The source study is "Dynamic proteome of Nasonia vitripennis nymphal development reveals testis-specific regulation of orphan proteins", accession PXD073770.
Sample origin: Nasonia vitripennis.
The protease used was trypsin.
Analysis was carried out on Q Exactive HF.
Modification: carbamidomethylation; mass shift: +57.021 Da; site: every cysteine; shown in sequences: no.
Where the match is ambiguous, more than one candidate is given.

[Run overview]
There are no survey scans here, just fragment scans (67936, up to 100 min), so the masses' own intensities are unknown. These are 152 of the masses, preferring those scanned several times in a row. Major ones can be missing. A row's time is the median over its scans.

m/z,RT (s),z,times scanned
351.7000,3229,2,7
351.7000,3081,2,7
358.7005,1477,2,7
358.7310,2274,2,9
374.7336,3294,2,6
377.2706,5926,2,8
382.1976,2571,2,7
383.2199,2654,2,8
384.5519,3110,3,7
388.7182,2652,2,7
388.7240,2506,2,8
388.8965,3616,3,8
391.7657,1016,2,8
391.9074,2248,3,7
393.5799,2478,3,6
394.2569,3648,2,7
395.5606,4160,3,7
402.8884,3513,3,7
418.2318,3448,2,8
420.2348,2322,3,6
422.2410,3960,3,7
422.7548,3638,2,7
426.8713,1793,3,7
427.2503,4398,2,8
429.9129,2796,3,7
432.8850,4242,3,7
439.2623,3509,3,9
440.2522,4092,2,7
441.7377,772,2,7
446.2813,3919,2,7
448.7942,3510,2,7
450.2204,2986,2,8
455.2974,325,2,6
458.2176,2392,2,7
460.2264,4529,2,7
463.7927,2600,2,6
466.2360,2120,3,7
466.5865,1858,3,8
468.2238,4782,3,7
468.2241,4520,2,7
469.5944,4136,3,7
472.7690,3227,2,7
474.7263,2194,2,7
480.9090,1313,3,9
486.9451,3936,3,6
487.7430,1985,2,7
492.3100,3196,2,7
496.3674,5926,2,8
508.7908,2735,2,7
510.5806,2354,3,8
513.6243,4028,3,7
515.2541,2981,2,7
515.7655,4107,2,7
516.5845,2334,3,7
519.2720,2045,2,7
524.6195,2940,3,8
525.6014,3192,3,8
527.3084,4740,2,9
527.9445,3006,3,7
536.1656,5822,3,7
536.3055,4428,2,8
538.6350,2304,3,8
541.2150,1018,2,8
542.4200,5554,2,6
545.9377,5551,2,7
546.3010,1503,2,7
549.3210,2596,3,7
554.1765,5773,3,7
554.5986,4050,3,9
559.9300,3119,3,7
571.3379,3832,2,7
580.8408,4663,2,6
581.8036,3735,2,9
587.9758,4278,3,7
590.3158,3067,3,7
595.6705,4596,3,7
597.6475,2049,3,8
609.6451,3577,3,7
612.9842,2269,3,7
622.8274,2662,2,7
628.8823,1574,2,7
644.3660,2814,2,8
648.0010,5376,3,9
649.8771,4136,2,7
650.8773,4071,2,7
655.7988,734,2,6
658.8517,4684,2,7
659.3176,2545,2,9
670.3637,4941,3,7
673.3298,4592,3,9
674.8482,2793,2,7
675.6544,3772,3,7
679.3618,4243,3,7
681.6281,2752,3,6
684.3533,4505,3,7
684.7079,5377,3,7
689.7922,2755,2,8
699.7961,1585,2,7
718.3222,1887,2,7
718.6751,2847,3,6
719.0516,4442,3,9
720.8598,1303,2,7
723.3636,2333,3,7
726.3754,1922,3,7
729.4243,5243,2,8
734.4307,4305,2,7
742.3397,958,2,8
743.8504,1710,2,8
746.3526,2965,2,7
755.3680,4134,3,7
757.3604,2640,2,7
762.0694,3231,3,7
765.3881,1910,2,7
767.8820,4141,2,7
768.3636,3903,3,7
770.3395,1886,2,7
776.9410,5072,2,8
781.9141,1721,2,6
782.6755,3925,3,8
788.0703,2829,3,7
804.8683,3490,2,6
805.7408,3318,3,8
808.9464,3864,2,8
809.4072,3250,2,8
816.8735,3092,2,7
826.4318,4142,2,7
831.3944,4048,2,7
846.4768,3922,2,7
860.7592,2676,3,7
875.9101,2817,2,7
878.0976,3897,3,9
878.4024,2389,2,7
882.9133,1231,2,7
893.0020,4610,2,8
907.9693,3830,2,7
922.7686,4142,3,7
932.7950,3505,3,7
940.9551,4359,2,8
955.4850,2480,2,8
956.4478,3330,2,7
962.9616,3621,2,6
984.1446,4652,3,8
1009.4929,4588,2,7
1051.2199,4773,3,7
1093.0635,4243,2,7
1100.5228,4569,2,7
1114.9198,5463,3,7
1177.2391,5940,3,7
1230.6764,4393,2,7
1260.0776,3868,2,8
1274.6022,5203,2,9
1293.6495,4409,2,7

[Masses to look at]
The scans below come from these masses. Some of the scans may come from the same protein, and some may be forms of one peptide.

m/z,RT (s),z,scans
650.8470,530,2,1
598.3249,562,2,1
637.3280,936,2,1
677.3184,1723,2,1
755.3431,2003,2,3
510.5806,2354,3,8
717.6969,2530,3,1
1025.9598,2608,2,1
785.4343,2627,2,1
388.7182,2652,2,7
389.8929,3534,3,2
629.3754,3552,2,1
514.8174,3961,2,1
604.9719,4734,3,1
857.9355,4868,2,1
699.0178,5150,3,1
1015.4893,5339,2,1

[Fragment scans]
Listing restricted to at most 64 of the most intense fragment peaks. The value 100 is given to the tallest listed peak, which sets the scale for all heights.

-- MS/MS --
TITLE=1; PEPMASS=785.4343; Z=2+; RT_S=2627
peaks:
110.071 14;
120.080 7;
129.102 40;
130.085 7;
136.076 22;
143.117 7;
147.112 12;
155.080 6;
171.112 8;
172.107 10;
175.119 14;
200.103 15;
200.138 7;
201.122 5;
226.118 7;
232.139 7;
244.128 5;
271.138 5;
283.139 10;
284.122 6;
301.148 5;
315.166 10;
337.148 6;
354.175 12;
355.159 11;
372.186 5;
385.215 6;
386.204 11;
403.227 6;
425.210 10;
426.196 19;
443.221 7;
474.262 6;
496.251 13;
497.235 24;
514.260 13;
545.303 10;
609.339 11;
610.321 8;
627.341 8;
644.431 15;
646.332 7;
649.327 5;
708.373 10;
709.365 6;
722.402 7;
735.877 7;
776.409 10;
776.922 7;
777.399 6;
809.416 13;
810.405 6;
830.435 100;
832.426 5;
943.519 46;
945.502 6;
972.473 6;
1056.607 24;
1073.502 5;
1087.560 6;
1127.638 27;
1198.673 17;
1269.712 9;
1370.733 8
Rank 1: QATAAAILPSSGVQQK
Probability: 99%
Alternatives: none in contention
From: PWWP domain-containing protein (A0A7M7Q6D9)
Labelled peaks:
830.435,y8
943.519,y9
129.102,y1-H2O
1127.638,y11
497.235,b6-NH3
1056.607,y10
426.196,b5-NH3
1198.673,y12
200.103,b2
514.260,b6
496.251,b6-H2O
354.175,b4-H2O
147.112,y1
609.339,b7-H2O
355.159,b4-NH3
386.204,y3-NH3
283.139,b3-H2O
172.107,a2
315.166,int. ATAA
425.210,b5-H2O
1269.712,y13
627.341,b7
610.321,b7-NH3
776.922,p-NH3++
130.085,y1-NH3
226.118,int. ATA-H2O
443.221,b5
403.227,y3
385.215,y3-H2O
284.122,b3-NH3
244.128,int. ATA
301.148,b3
372.186,b4

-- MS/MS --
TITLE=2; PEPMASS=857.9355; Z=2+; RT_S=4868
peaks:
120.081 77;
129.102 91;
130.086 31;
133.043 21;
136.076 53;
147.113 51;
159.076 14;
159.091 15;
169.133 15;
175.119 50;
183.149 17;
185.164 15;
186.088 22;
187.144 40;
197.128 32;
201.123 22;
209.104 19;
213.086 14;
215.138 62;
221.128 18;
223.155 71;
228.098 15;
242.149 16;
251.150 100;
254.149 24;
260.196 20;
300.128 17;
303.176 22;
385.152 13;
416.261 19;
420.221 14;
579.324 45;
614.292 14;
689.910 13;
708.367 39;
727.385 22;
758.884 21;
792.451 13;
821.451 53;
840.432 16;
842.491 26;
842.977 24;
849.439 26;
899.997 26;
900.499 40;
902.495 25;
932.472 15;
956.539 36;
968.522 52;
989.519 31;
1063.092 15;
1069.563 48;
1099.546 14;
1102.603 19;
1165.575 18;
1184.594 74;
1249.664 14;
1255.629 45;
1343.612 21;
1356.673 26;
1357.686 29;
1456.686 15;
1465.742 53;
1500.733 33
Rank 1: LTGSTADTFLEYIQR
Probability: 99%
Alternatives: none in contention
From: Small ribosomal subunit protein uS10m (A0A7M7QHC8)
Labelled peaks:
120.081,immonium F
1184.594,y9
215.138,b2
821.451,y6
136.076,immonium Y
968.522,y7
175.119,y1
1069.563,y8
579.324,y4
1255.629,y10
187.144,a2
708.367,y5
1500.733,y13
197.128,b2-H2O
1357.686,y11 iso1
1356.673,y11
254.149,b3-H2O
303.176,y2
416.261,y3
242.149,int. IQ
159.076,int. TG

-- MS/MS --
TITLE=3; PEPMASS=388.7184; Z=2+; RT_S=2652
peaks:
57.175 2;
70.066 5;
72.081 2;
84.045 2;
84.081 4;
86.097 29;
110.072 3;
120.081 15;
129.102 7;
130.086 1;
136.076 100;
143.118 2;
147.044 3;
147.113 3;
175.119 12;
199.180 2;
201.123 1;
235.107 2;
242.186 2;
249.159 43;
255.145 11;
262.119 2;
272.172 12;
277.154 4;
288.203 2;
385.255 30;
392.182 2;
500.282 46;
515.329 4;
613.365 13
Rank 1: KSTTSPR
Probability: 40%
Alternatives: none in contention
From: Uncharacterized protein (A0A7M7GK91), if the peptide is right
Labelled peaks:
175.119,y1
272.172,y2
255.145,y2-NH3
70.066,immonium P
84.081,immonium K-NH3

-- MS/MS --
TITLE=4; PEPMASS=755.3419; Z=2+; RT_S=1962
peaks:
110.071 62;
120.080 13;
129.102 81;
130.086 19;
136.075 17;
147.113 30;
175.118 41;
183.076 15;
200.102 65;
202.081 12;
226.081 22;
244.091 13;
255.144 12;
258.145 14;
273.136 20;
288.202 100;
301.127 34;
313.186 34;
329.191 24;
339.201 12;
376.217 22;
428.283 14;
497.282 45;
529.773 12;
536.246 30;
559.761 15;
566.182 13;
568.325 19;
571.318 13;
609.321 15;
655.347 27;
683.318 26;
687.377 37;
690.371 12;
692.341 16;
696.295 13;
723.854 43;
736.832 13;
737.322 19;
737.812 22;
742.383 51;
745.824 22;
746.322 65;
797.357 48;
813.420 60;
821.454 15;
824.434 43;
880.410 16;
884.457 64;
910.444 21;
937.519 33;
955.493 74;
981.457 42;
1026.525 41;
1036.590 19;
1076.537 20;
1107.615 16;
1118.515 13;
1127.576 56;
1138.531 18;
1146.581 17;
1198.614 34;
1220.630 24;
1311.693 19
Rank 1: QNENNLNFCTQK
Probability: 99%
Alternatives: none in contention
From: PWWP domain-containing protein (A0A7M7Q6D9)
Labelled peaks:
129.102,y1-H2O
797.357,y6
536.246,y4
147.113,y1
683.318,y5
226.081,b2-NH3
376.217,y3
910.444,y7
130.086,y1-NH3
1138.531,y9
258.145,y2-NH3
120.080,immonium F
696.295,b6-NH3
Probable second peptide in the scan: KNSAAVLHGINDLR (2+), giving y1 175.118, y2 288.202, b6 571.318, y6 687.377, y7 824.434, y8 937.519, y9 1036.590, b12 1220.630

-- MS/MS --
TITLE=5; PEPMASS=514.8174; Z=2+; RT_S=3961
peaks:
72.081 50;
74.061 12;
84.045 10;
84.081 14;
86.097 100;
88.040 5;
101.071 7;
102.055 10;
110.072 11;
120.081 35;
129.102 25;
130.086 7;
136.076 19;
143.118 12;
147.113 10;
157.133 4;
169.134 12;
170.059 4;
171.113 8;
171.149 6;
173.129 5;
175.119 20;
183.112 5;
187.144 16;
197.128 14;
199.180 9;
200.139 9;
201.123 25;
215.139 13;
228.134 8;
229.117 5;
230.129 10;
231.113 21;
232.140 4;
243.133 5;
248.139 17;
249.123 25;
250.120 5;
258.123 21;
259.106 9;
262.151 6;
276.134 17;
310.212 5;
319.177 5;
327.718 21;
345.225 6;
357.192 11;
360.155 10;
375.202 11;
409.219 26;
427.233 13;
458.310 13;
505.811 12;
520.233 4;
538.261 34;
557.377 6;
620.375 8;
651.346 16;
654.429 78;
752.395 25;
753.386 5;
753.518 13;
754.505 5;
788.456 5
Rank 1: QFVPVIIGR
Probability: 99%
Alternatives: none in contention
From: Tudor domain-containing protein (A0A7M7PYA6)
Labelled peaks:
86.097,immonium L/I
654.429,y6
72.081,immonium V
120.081,immonium F
327.718,y6++
258.123,b2-H2O
175.119,y1
248.139,a2
276.134,b2
197.128,int. VP
458.310,y4
505.811,p-H2O++
169.134,int. VP-CO
143.118,int. IG-CO
375.202,b3
357.192,b3-H2O
84.045,immonium Q-NH3
259.106,b2-NH3
171.113,int. IG
101.071,a1
345.225,y3
557.377,y5
310.212,int. PVI
232.140,y2
Probable second peptide in the scan: EFTLEFSR (2+), giving y2 262.151, y3 409.219, y4 538.261, y5 651.346, y6 752.395

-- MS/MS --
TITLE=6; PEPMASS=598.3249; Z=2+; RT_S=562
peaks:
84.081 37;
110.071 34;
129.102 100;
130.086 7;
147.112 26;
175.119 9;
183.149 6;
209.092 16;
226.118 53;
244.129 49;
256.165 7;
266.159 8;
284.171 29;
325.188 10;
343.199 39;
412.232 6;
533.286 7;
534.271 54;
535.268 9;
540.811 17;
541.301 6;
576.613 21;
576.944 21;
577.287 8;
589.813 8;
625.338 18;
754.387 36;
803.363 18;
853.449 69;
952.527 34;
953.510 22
Rank 1: DKVVENVQHK
Probability: 99%
Alternatives: none in contention
From: PWWP domain-containing protein (A0A7M7Q6D9)
Labelled peaks:
129.102,y1-H2O
853.449,y7
226.118,b2-H2O
244.129,b2
343.199,b3
84.081,immonium K-NH3
754.387,y6
110.071,immonium H
952.527,y8
284.171,y2
147.112,y1
625.338,y5
540.811,y9++
325.188,b3-H2O
589.813,p-NH3++
266.159,y2-H2O
130.086,y1-NH3
412.232,y3

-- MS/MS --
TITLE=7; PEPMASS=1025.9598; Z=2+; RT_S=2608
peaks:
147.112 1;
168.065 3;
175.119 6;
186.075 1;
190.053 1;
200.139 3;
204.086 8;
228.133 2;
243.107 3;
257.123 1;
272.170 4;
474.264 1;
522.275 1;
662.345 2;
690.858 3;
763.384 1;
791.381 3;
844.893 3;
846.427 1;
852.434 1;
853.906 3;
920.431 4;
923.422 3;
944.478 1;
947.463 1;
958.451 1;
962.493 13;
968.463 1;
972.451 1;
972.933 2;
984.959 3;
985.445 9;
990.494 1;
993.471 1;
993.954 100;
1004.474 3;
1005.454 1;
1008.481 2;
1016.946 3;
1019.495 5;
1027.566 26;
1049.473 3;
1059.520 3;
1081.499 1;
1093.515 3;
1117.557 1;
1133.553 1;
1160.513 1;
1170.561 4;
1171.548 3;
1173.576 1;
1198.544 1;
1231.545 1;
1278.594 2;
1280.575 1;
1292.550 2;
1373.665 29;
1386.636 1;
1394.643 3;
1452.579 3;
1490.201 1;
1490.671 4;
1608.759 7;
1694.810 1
Rank 1: unidentified

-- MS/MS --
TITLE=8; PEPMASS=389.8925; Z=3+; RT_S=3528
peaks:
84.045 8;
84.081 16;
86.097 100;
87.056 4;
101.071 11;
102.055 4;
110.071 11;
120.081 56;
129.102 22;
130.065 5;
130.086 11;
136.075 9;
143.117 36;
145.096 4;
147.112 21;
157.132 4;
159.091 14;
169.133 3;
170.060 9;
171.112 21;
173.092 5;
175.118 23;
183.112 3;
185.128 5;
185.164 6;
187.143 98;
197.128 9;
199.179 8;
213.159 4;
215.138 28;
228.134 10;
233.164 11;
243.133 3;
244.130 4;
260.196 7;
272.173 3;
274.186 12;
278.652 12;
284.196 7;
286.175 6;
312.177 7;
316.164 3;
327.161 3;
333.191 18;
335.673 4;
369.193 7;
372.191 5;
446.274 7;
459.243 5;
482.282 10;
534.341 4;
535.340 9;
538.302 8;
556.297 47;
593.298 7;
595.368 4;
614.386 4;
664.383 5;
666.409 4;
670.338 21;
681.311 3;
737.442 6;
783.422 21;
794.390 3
Rank 1: TLAVLNPFHR
Probability: 99%
Alternatives: none in contention
From: Protein YIPF (100114575, A0A7M7G2J9)
Labelled peaks:
86.097,immonium L/I
187.143,a2
120.081,immonium F
556.297,y4
143.117,int. AV-CO
215.138,b2
175.118,y1
171.112,int. AV
670.338,y5
783.422,y6
278.652,y4++
110.071,immonium H
228.134,int. LN
197.128,b2-H2O
312.177,y2
284.196,int. LAV
185.164,int. VL-CO
286.175,b3
459.243,y3
185.128,int. LA
157.132,int. LA-CO
213.159,int. VL
87.056,immonium N
335.673,y5++
327.161,y5-NH3++

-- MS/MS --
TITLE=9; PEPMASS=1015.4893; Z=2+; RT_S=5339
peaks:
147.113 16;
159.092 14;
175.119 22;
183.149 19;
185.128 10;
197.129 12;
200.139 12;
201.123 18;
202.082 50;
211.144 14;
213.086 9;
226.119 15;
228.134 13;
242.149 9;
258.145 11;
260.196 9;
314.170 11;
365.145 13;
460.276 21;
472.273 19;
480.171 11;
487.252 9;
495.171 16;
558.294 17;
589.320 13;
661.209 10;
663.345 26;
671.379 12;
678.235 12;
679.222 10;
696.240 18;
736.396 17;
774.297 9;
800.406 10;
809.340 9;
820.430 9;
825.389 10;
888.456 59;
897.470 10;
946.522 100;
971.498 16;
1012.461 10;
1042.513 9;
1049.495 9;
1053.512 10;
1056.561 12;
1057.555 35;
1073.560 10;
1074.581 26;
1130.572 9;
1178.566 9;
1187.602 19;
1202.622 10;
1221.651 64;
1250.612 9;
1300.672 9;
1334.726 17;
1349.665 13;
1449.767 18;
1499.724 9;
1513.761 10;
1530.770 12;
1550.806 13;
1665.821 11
Rank 1: SNYDTDIFQPLFEAIEK
Probability: 99%
Alternatives: none in contention
From: Alanine--tRNA ligase (A0A7M7IZ57)
Labelled peaks:
946.522,y8
1221.651,y10
202.082,b2
1057.555,y9-NH3
1074.581,y9
460.276,y4
183.149,int. PL-CO
1449.767,y12
696.240,b6
558.294,int. PLFEA
1334.726,y11
495.171,int. YDTD
147.113,y1
226.119,int. QP
211.144,int. PL
589.320,y5
365.145,b3
1550.806,y13
671.379,int. PLFEAI
678.235,b6-H2O
1056.561,y9-H2O
314.170,int. EAI
1665.821,y14
480.171,b4
258.145,y2-H2O
679.222,b6-NH3
185.128,int. AI
487.252,int. PLFE

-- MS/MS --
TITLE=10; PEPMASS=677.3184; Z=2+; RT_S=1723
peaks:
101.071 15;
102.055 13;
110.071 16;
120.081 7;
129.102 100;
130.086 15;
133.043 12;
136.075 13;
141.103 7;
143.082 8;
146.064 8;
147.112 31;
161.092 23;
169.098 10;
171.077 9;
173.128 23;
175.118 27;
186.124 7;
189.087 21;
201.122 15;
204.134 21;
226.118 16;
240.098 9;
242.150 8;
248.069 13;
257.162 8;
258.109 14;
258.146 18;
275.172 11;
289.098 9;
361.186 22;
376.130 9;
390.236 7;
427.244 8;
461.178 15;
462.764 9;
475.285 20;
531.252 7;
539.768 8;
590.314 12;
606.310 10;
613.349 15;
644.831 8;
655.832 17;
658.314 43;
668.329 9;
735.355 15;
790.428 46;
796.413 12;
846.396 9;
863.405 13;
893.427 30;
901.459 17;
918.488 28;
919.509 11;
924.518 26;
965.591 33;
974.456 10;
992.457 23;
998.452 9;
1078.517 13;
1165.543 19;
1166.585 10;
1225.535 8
Rank 1: TSSCQISDSLQK
Probability: 99%
Alternatives: none in contention
From: PWWP domain-containing protein (A0A7M7Q6D9)
Labelled peaks:
129.102,y1-H2O
790.428,y7
147.112,y1
918.488,y8
161.092,a2
189.087,b2
475.285,y4
1165.543,y10
258.146,y2-NH3
901.459,y8-NH3
101.071,immonium Q
130.086,y1-NH3
258.109,b3-H2O
1078.517,y9
133.043,immonium C(cam)
590.314,y5
275.172,y2
171.077,b2-H2O
376.130,int. SCQ
539.768,y9++
257.162,y2-H2O
531.252,y9-NH3++
Probable second peptide in the scan: KKPVEAEAAIEQEDTSVGK (3+), giving y2 204.134, y4 390.236, y6 606.310, y7 735.355, y8 863.405, b9 924.518, y9 992.457

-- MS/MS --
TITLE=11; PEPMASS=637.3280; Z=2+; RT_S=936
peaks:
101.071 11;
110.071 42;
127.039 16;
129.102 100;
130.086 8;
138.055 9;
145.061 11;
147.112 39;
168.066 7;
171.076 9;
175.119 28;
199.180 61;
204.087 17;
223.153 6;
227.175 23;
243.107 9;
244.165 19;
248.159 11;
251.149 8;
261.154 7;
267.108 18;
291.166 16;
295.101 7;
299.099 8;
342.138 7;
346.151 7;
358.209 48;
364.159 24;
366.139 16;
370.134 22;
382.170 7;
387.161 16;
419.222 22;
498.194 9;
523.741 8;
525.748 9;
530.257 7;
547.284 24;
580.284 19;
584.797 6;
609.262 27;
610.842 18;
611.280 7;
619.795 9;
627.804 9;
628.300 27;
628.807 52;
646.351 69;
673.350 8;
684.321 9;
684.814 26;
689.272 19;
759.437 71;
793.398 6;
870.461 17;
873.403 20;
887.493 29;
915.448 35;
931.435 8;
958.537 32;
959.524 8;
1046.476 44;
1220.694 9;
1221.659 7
Rank 1: GSGNAQIVQQGSK
Probability: 99%
Alternatives: none in contention
From: PWWP domain-containing protein (A0A7M7Q6D9)
Labelled peaks:
129.102,y1-H2O
759.437,y7
646.351,y6
628.807,p-NH3++
147.112,y1
958.537,y9
887.493,y8
628.300,b7
547.284,y5
419.222,y4
370.134,b5-NH3
870.461,y8-NH3
387.161,b5
291.166,y3
145.061,b2
101.071,immonium Q
498.194,b6-NH3
243.107,int. GNA
299.099,b4-NH3
130.086,y1-NH3
611.280,b7-NH3
530.257,y5-NH3

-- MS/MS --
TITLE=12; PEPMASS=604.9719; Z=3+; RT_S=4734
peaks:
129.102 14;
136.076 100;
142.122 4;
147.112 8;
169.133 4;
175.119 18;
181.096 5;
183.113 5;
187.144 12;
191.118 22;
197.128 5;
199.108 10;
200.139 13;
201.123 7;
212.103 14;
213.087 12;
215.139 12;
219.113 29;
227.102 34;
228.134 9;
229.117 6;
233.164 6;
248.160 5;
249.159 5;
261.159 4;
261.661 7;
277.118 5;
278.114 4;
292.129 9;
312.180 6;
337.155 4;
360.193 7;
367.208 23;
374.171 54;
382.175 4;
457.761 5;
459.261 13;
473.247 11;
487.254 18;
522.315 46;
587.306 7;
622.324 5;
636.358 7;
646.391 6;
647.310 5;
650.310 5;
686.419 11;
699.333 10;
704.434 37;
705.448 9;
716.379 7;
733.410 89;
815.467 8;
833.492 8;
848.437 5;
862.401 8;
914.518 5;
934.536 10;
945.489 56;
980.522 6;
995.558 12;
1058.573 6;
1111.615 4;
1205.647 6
Rank 1: FAYPEFLPDPNPLHR
Probability: 99%
Alternatives: none in contention
From: Large ribosomal subunit protein bL19m (A0A7M7QF61)
Labelled peaks:
136.076,immonium Y
733.410,y6
945.489,y8
374.171,int. PEF
522.315,y4
227.102,int. PE
219.113,b2
367.208,y6++
191.118,a2
175.119,y1
487.254,int. PEFL
212.103,int. PN
213.087,int. PD
473.247,y8++
199.108,int. PE-CO
699.333,int. PEFLPD
636.358,y5
261.661,y4++
1058.573,y9
1205.647,y10
312.180,y2
233.164,int. FL-CO
277.118,int. EF
848.437,y7
382.175,b3
261.159,int. FL

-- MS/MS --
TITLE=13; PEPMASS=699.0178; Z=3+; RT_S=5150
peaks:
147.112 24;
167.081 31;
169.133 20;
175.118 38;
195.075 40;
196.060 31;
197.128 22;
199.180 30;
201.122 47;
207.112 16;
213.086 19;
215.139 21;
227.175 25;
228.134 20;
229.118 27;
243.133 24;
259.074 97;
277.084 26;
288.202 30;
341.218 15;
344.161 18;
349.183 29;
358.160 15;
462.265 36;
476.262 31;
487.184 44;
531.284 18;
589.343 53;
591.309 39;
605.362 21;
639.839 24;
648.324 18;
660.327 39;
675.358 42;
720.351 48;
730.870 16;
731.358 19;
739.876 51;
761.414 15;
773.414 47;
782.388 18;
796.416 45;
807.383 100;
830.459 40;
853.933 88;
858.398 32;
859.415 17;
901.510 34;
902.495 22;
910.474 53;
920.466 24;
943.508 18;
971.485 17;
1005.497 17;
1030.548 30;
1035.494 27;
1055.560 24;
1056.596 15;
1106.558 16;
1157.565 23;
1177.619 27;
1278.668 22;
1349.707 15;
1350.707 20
Rank 1: unknown
Part of the spectrum fits: EM[Oxidation]IDLEATFEKLENELR (3+), giving y1 175.118, b2 277.084, y2 288.202, y5 660.327, y6 773.414, y7 901.510, y8 1030.548, y9 1177.619, y10 1278.668, y11 1349.707

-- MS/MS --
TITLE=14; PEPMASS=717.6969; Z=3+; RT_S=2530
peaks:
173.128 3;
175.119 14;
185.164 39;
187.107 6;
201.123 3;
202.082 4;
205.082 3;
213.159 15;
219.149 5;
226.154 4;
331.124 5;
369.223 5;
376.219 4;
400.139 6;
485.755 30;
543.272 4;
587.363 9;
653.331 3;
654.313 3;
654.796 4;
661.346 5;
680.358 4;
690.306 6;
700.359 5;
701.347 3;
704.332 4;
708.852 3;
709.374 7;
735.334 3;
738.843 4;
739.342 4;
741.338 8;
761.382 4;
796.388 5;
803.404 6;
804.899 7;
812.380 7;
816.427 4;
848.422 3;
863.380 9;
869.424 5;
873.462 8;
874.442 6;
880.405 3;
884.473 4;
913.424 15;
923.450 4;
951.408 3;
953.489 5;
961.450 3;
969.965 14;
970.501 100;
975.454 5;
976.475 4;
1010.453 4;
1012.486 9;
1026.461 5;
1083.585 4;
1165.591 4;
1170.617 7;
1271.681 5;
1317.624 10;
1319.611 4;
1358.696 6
Rank 1: LVSNESYSTSIPGNDLGNKR
Probability: 99%
Alternatives: none in contention
From: PWWP domain-containing protein (A0A7M7Q6D9)
Labelled peaks:
970.501,y9
185.164,a2
485.755,y9++
213.159,b2
969.965,y18++
175.119,y1
1317.624,b13-H2O
587.363,y5
863.380,b8-NH3
873.462,y8
1170.617,y11
804.899,y15++
187.107,int. VS
1358.696,y13
953.489,y9-NH3
869.424,y16++
331.124,int. SNE
796.388,y15-NH3++
1271.681,y12
1083.585,y10
761.382,y14++
202.082,int. SN
543.272,b5
816.427,y7
961.450,y18-NH3++
880.405,b8
201.123,int. SI
173.128,int. SI-CO

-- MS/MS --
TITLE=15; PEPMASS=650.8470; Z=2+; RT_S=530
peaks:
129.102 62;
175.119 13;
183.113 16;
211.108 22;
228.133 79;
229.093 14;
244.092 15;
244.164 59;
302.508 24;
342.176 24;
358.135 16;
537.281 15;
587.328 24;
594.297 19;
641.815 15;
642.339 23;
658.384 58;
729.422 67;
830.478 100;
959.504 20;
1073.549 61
Rank 1: LNNETAATNKPK
Probability: 99%
Alternatives: none in contention
From: PWWP domain-containing protein (A0A7M7Q6D9)
Labelled peaks:
830.478,y8
228.133,b2
729.422,y7
129.102,y1-H2O
1073.549,y10
244.164,y2
658.384,y6
342.176,b3
642.339,p-NH3++
211.108,b2-NH3
959.504,y9
594.297,y11++
358.135,int. NNE
537.281,y10++
244.092,int. NE
229.093,int. NN

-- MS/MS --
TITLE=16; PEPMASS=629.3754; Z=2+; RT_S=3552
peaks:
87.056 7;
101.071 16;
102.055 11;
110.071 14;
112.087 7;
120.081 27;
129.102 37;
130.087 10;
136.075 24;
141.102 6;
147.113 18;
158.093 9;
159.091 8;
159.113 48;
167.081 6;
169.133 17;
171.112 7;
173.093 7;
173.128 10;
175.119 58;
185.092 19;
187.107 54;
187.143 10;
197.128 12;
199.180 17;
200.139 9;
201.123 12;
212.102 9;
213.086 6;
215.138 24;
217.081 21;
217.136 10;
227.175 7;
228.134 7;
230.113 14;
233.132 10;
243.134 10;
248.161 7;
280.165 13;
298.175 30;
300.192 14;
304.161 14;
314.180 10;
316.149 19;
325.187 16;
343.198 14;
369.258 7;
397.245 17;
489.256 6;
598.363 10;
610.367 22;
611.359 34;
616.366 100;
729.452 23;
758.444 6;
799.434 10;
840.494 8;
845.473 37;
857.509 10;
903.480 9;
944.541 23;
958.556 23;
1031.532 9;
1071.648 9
Rank 1: SVLTQIPGTITK
Probability: 99%
Alternatives: none in contention
From: PWWP domain-containing protein (A0A7M7Q6D9)
Labelled peaks:
616.366,y6
187.107,b2
159.113,a2
129.102,y1-H2O
729.452,y7
958.556,y9
147.113,y1
101.071,immonium Q
325.187,int. LTQ-H2O
300.192,b3
343.198,int. LTQ
857.509,y8
130.087,y1-NH3
1071.648,y10
248.161,y2

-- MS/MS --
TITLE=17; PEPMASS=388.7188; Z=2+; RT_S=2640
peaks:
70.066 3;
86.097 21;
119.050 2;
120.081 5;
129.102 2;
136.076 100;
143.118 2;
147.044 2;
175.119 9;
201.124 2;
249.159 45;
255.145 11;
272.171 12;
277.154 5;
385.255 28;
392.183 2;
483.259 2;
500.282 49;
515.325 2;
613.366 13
Rank 1: KSTTSPR
Probability: 45%
Alternatives: none in contention
From: Uncharacterized protein (A0A7M7GK91), if the peptide is right
Labelled peaks:
272.171,y2
255.145,y2-NH3
175.119,y1
70.066,immonium P

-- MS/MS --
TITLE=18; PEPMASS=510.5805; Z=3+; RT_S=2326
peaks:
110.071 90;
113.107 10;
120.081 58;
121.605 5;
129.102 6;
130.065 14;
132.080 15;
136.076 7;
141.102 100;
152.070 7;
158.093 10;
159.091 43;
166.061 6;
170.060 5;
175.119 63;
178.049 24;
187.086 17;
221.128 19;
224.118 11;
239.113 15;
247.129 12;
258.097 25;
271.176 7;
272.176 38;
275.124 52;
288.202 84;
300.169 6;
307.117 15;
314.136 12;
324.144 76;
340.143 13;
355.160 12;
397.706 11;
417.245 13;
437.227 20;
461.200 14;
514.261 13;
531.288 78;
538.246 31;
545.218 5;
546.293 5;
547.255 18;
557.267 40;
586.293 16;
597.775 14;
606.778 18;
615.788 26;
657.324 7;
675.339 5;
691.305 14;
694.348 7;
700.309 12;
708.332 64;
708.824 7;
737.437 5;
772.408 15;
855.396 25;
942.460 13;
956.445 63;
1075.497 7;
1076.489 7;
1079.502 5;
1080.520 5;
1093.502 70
Rank 1: unknown

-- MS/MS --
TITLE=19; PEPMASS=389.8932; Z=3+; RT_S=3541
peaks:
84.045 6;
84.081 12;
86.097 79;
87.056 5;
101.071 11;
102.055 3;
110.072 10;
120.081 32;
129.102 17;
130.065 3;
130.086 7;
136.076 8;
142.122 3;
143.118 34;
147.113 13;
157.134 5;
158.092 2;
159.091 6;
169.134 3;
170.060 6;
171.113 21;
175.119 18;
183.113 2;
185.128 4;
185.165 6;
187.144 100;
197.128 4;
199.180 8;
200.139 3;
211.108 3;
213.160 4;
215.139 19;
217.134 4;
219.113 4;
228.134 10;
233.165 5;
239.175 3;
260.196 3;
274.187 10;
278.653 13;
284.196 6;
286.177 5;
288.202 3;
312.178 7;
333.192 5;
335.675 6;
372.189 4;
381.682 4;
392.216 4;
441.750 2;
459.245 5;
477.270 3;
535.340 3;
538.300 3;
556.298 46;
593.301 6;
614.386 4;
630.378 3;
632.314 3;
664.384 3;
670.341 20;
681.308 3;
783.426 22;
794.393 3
Same precursor as scan 8 and at about the same time. Recurring here: scan 8's y1, y2, y3, y4, y4++, y5, y5++ and y6.
Rank 1: TLAVLNPFHR
Probability: 99%
Alternatives: none in contention
From: Protein YIPF (100114575, A0A7M7G2J9)
Labelled peaks:
187.144,a2
86.097,immonium L/I
556.298,y4
143.118,int. AV-CO
120.081,immonium F
783.426,y6
171.113,int. AV
670.341,y5
215.139,b2
175.119,y1
278.653,y4++
110.072,immonium H
228.134,int. LN
312.178,y2
335.675,y5++
185.165,int. VL-CO
284.196,int. LAV
459.245,y3
157.134,int. LA-CO
286.177,b3
87.056,immonium N
197.128,b2-H2O
392.216,y6++
185.128,int. LA
213.160,int. VL
200.139,int. LN-CO
477.270,y8++
158.092,y1-NH3
441.750,y7++

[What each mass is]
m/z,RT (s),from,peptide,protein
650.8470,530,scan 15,LNNETAATNKPK,PWWP domain-containing protein (A0A7M7Q6D9)
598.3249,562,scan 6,DKVVENVQHK,PWWP domain-containing protein (A0A7M7Q6D9)
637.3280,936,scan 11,GSGNAQIVQQGSK,PWWP domain-containing protein (A0A7M7Q6D9)
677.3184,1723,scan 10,TSSCQISDSLQK,PWWP domain-containing protein (A0A7M7Q6D9)
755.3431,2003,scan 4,QNENNLNFCTQK,PWWP domain-containing protein (A0A7M7Q6D9)
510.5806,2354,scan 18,unknown,-
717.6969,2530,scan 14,LVSNESYSTSIPGNDLGNKR,PWWP domain-containing protein (A0A7M7Q6D9)
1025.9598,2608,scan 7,unknown,-
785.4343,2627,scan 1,QATAAAILPSSGVQQK,PWWP domain-containing protein (A0A7M7Q6D9)
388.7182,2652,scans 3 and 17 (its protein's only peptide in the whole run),KSTTSPR (only a guess),"Uncharacterized protein (A0A7M7GK91), if the peptide is right (rests on one peptide)"
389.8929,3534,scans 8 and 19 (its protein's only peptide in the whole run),TLAVLNPFHR,Protein YIPF (A0A7M7G2J9) (rests on one peptide)
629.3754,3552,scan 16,SVLTQIPGTITK,PWWP domain-containing protein (A0A7M7Q6D9)
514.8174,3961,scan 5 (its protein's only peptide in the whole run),QFVPVIIGR,Tudor domain-containing protein (A0A7M7PYA6) (rests on one peptide)
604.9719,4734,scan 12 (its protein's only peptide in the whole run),FAYPEFLPDPNPLHR,Large ribosomal subunit protein bL19m (A0A7M7QF61) (rests on one peptide)
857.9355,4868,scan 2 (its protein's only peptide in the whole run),LTGSTADTFLEYIQR,Small ribosomal subunit protein uS10m (A0A7M7QHC8) (rests on one peptide)
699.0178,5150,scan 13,unknown,-
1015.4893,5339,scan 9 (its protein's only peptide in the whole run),SNYDTDIFQPLFEAIEK,Alanine--tRNA ligase (A0A7M7IZ57) (rests on one peptide)

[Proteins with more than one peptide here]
- Scans 1, 4, 6, 10, 11, 14, 15 and 16: 8 peptides of PWWP domain-containing protein (A0A7M7Q6D9). These scans cover residues 222-233, 665-676, 1373-1385, 1476-1487, 1643-1658, 1689-1698, 2043-2062 and 2280-2291 of its 2773 residues.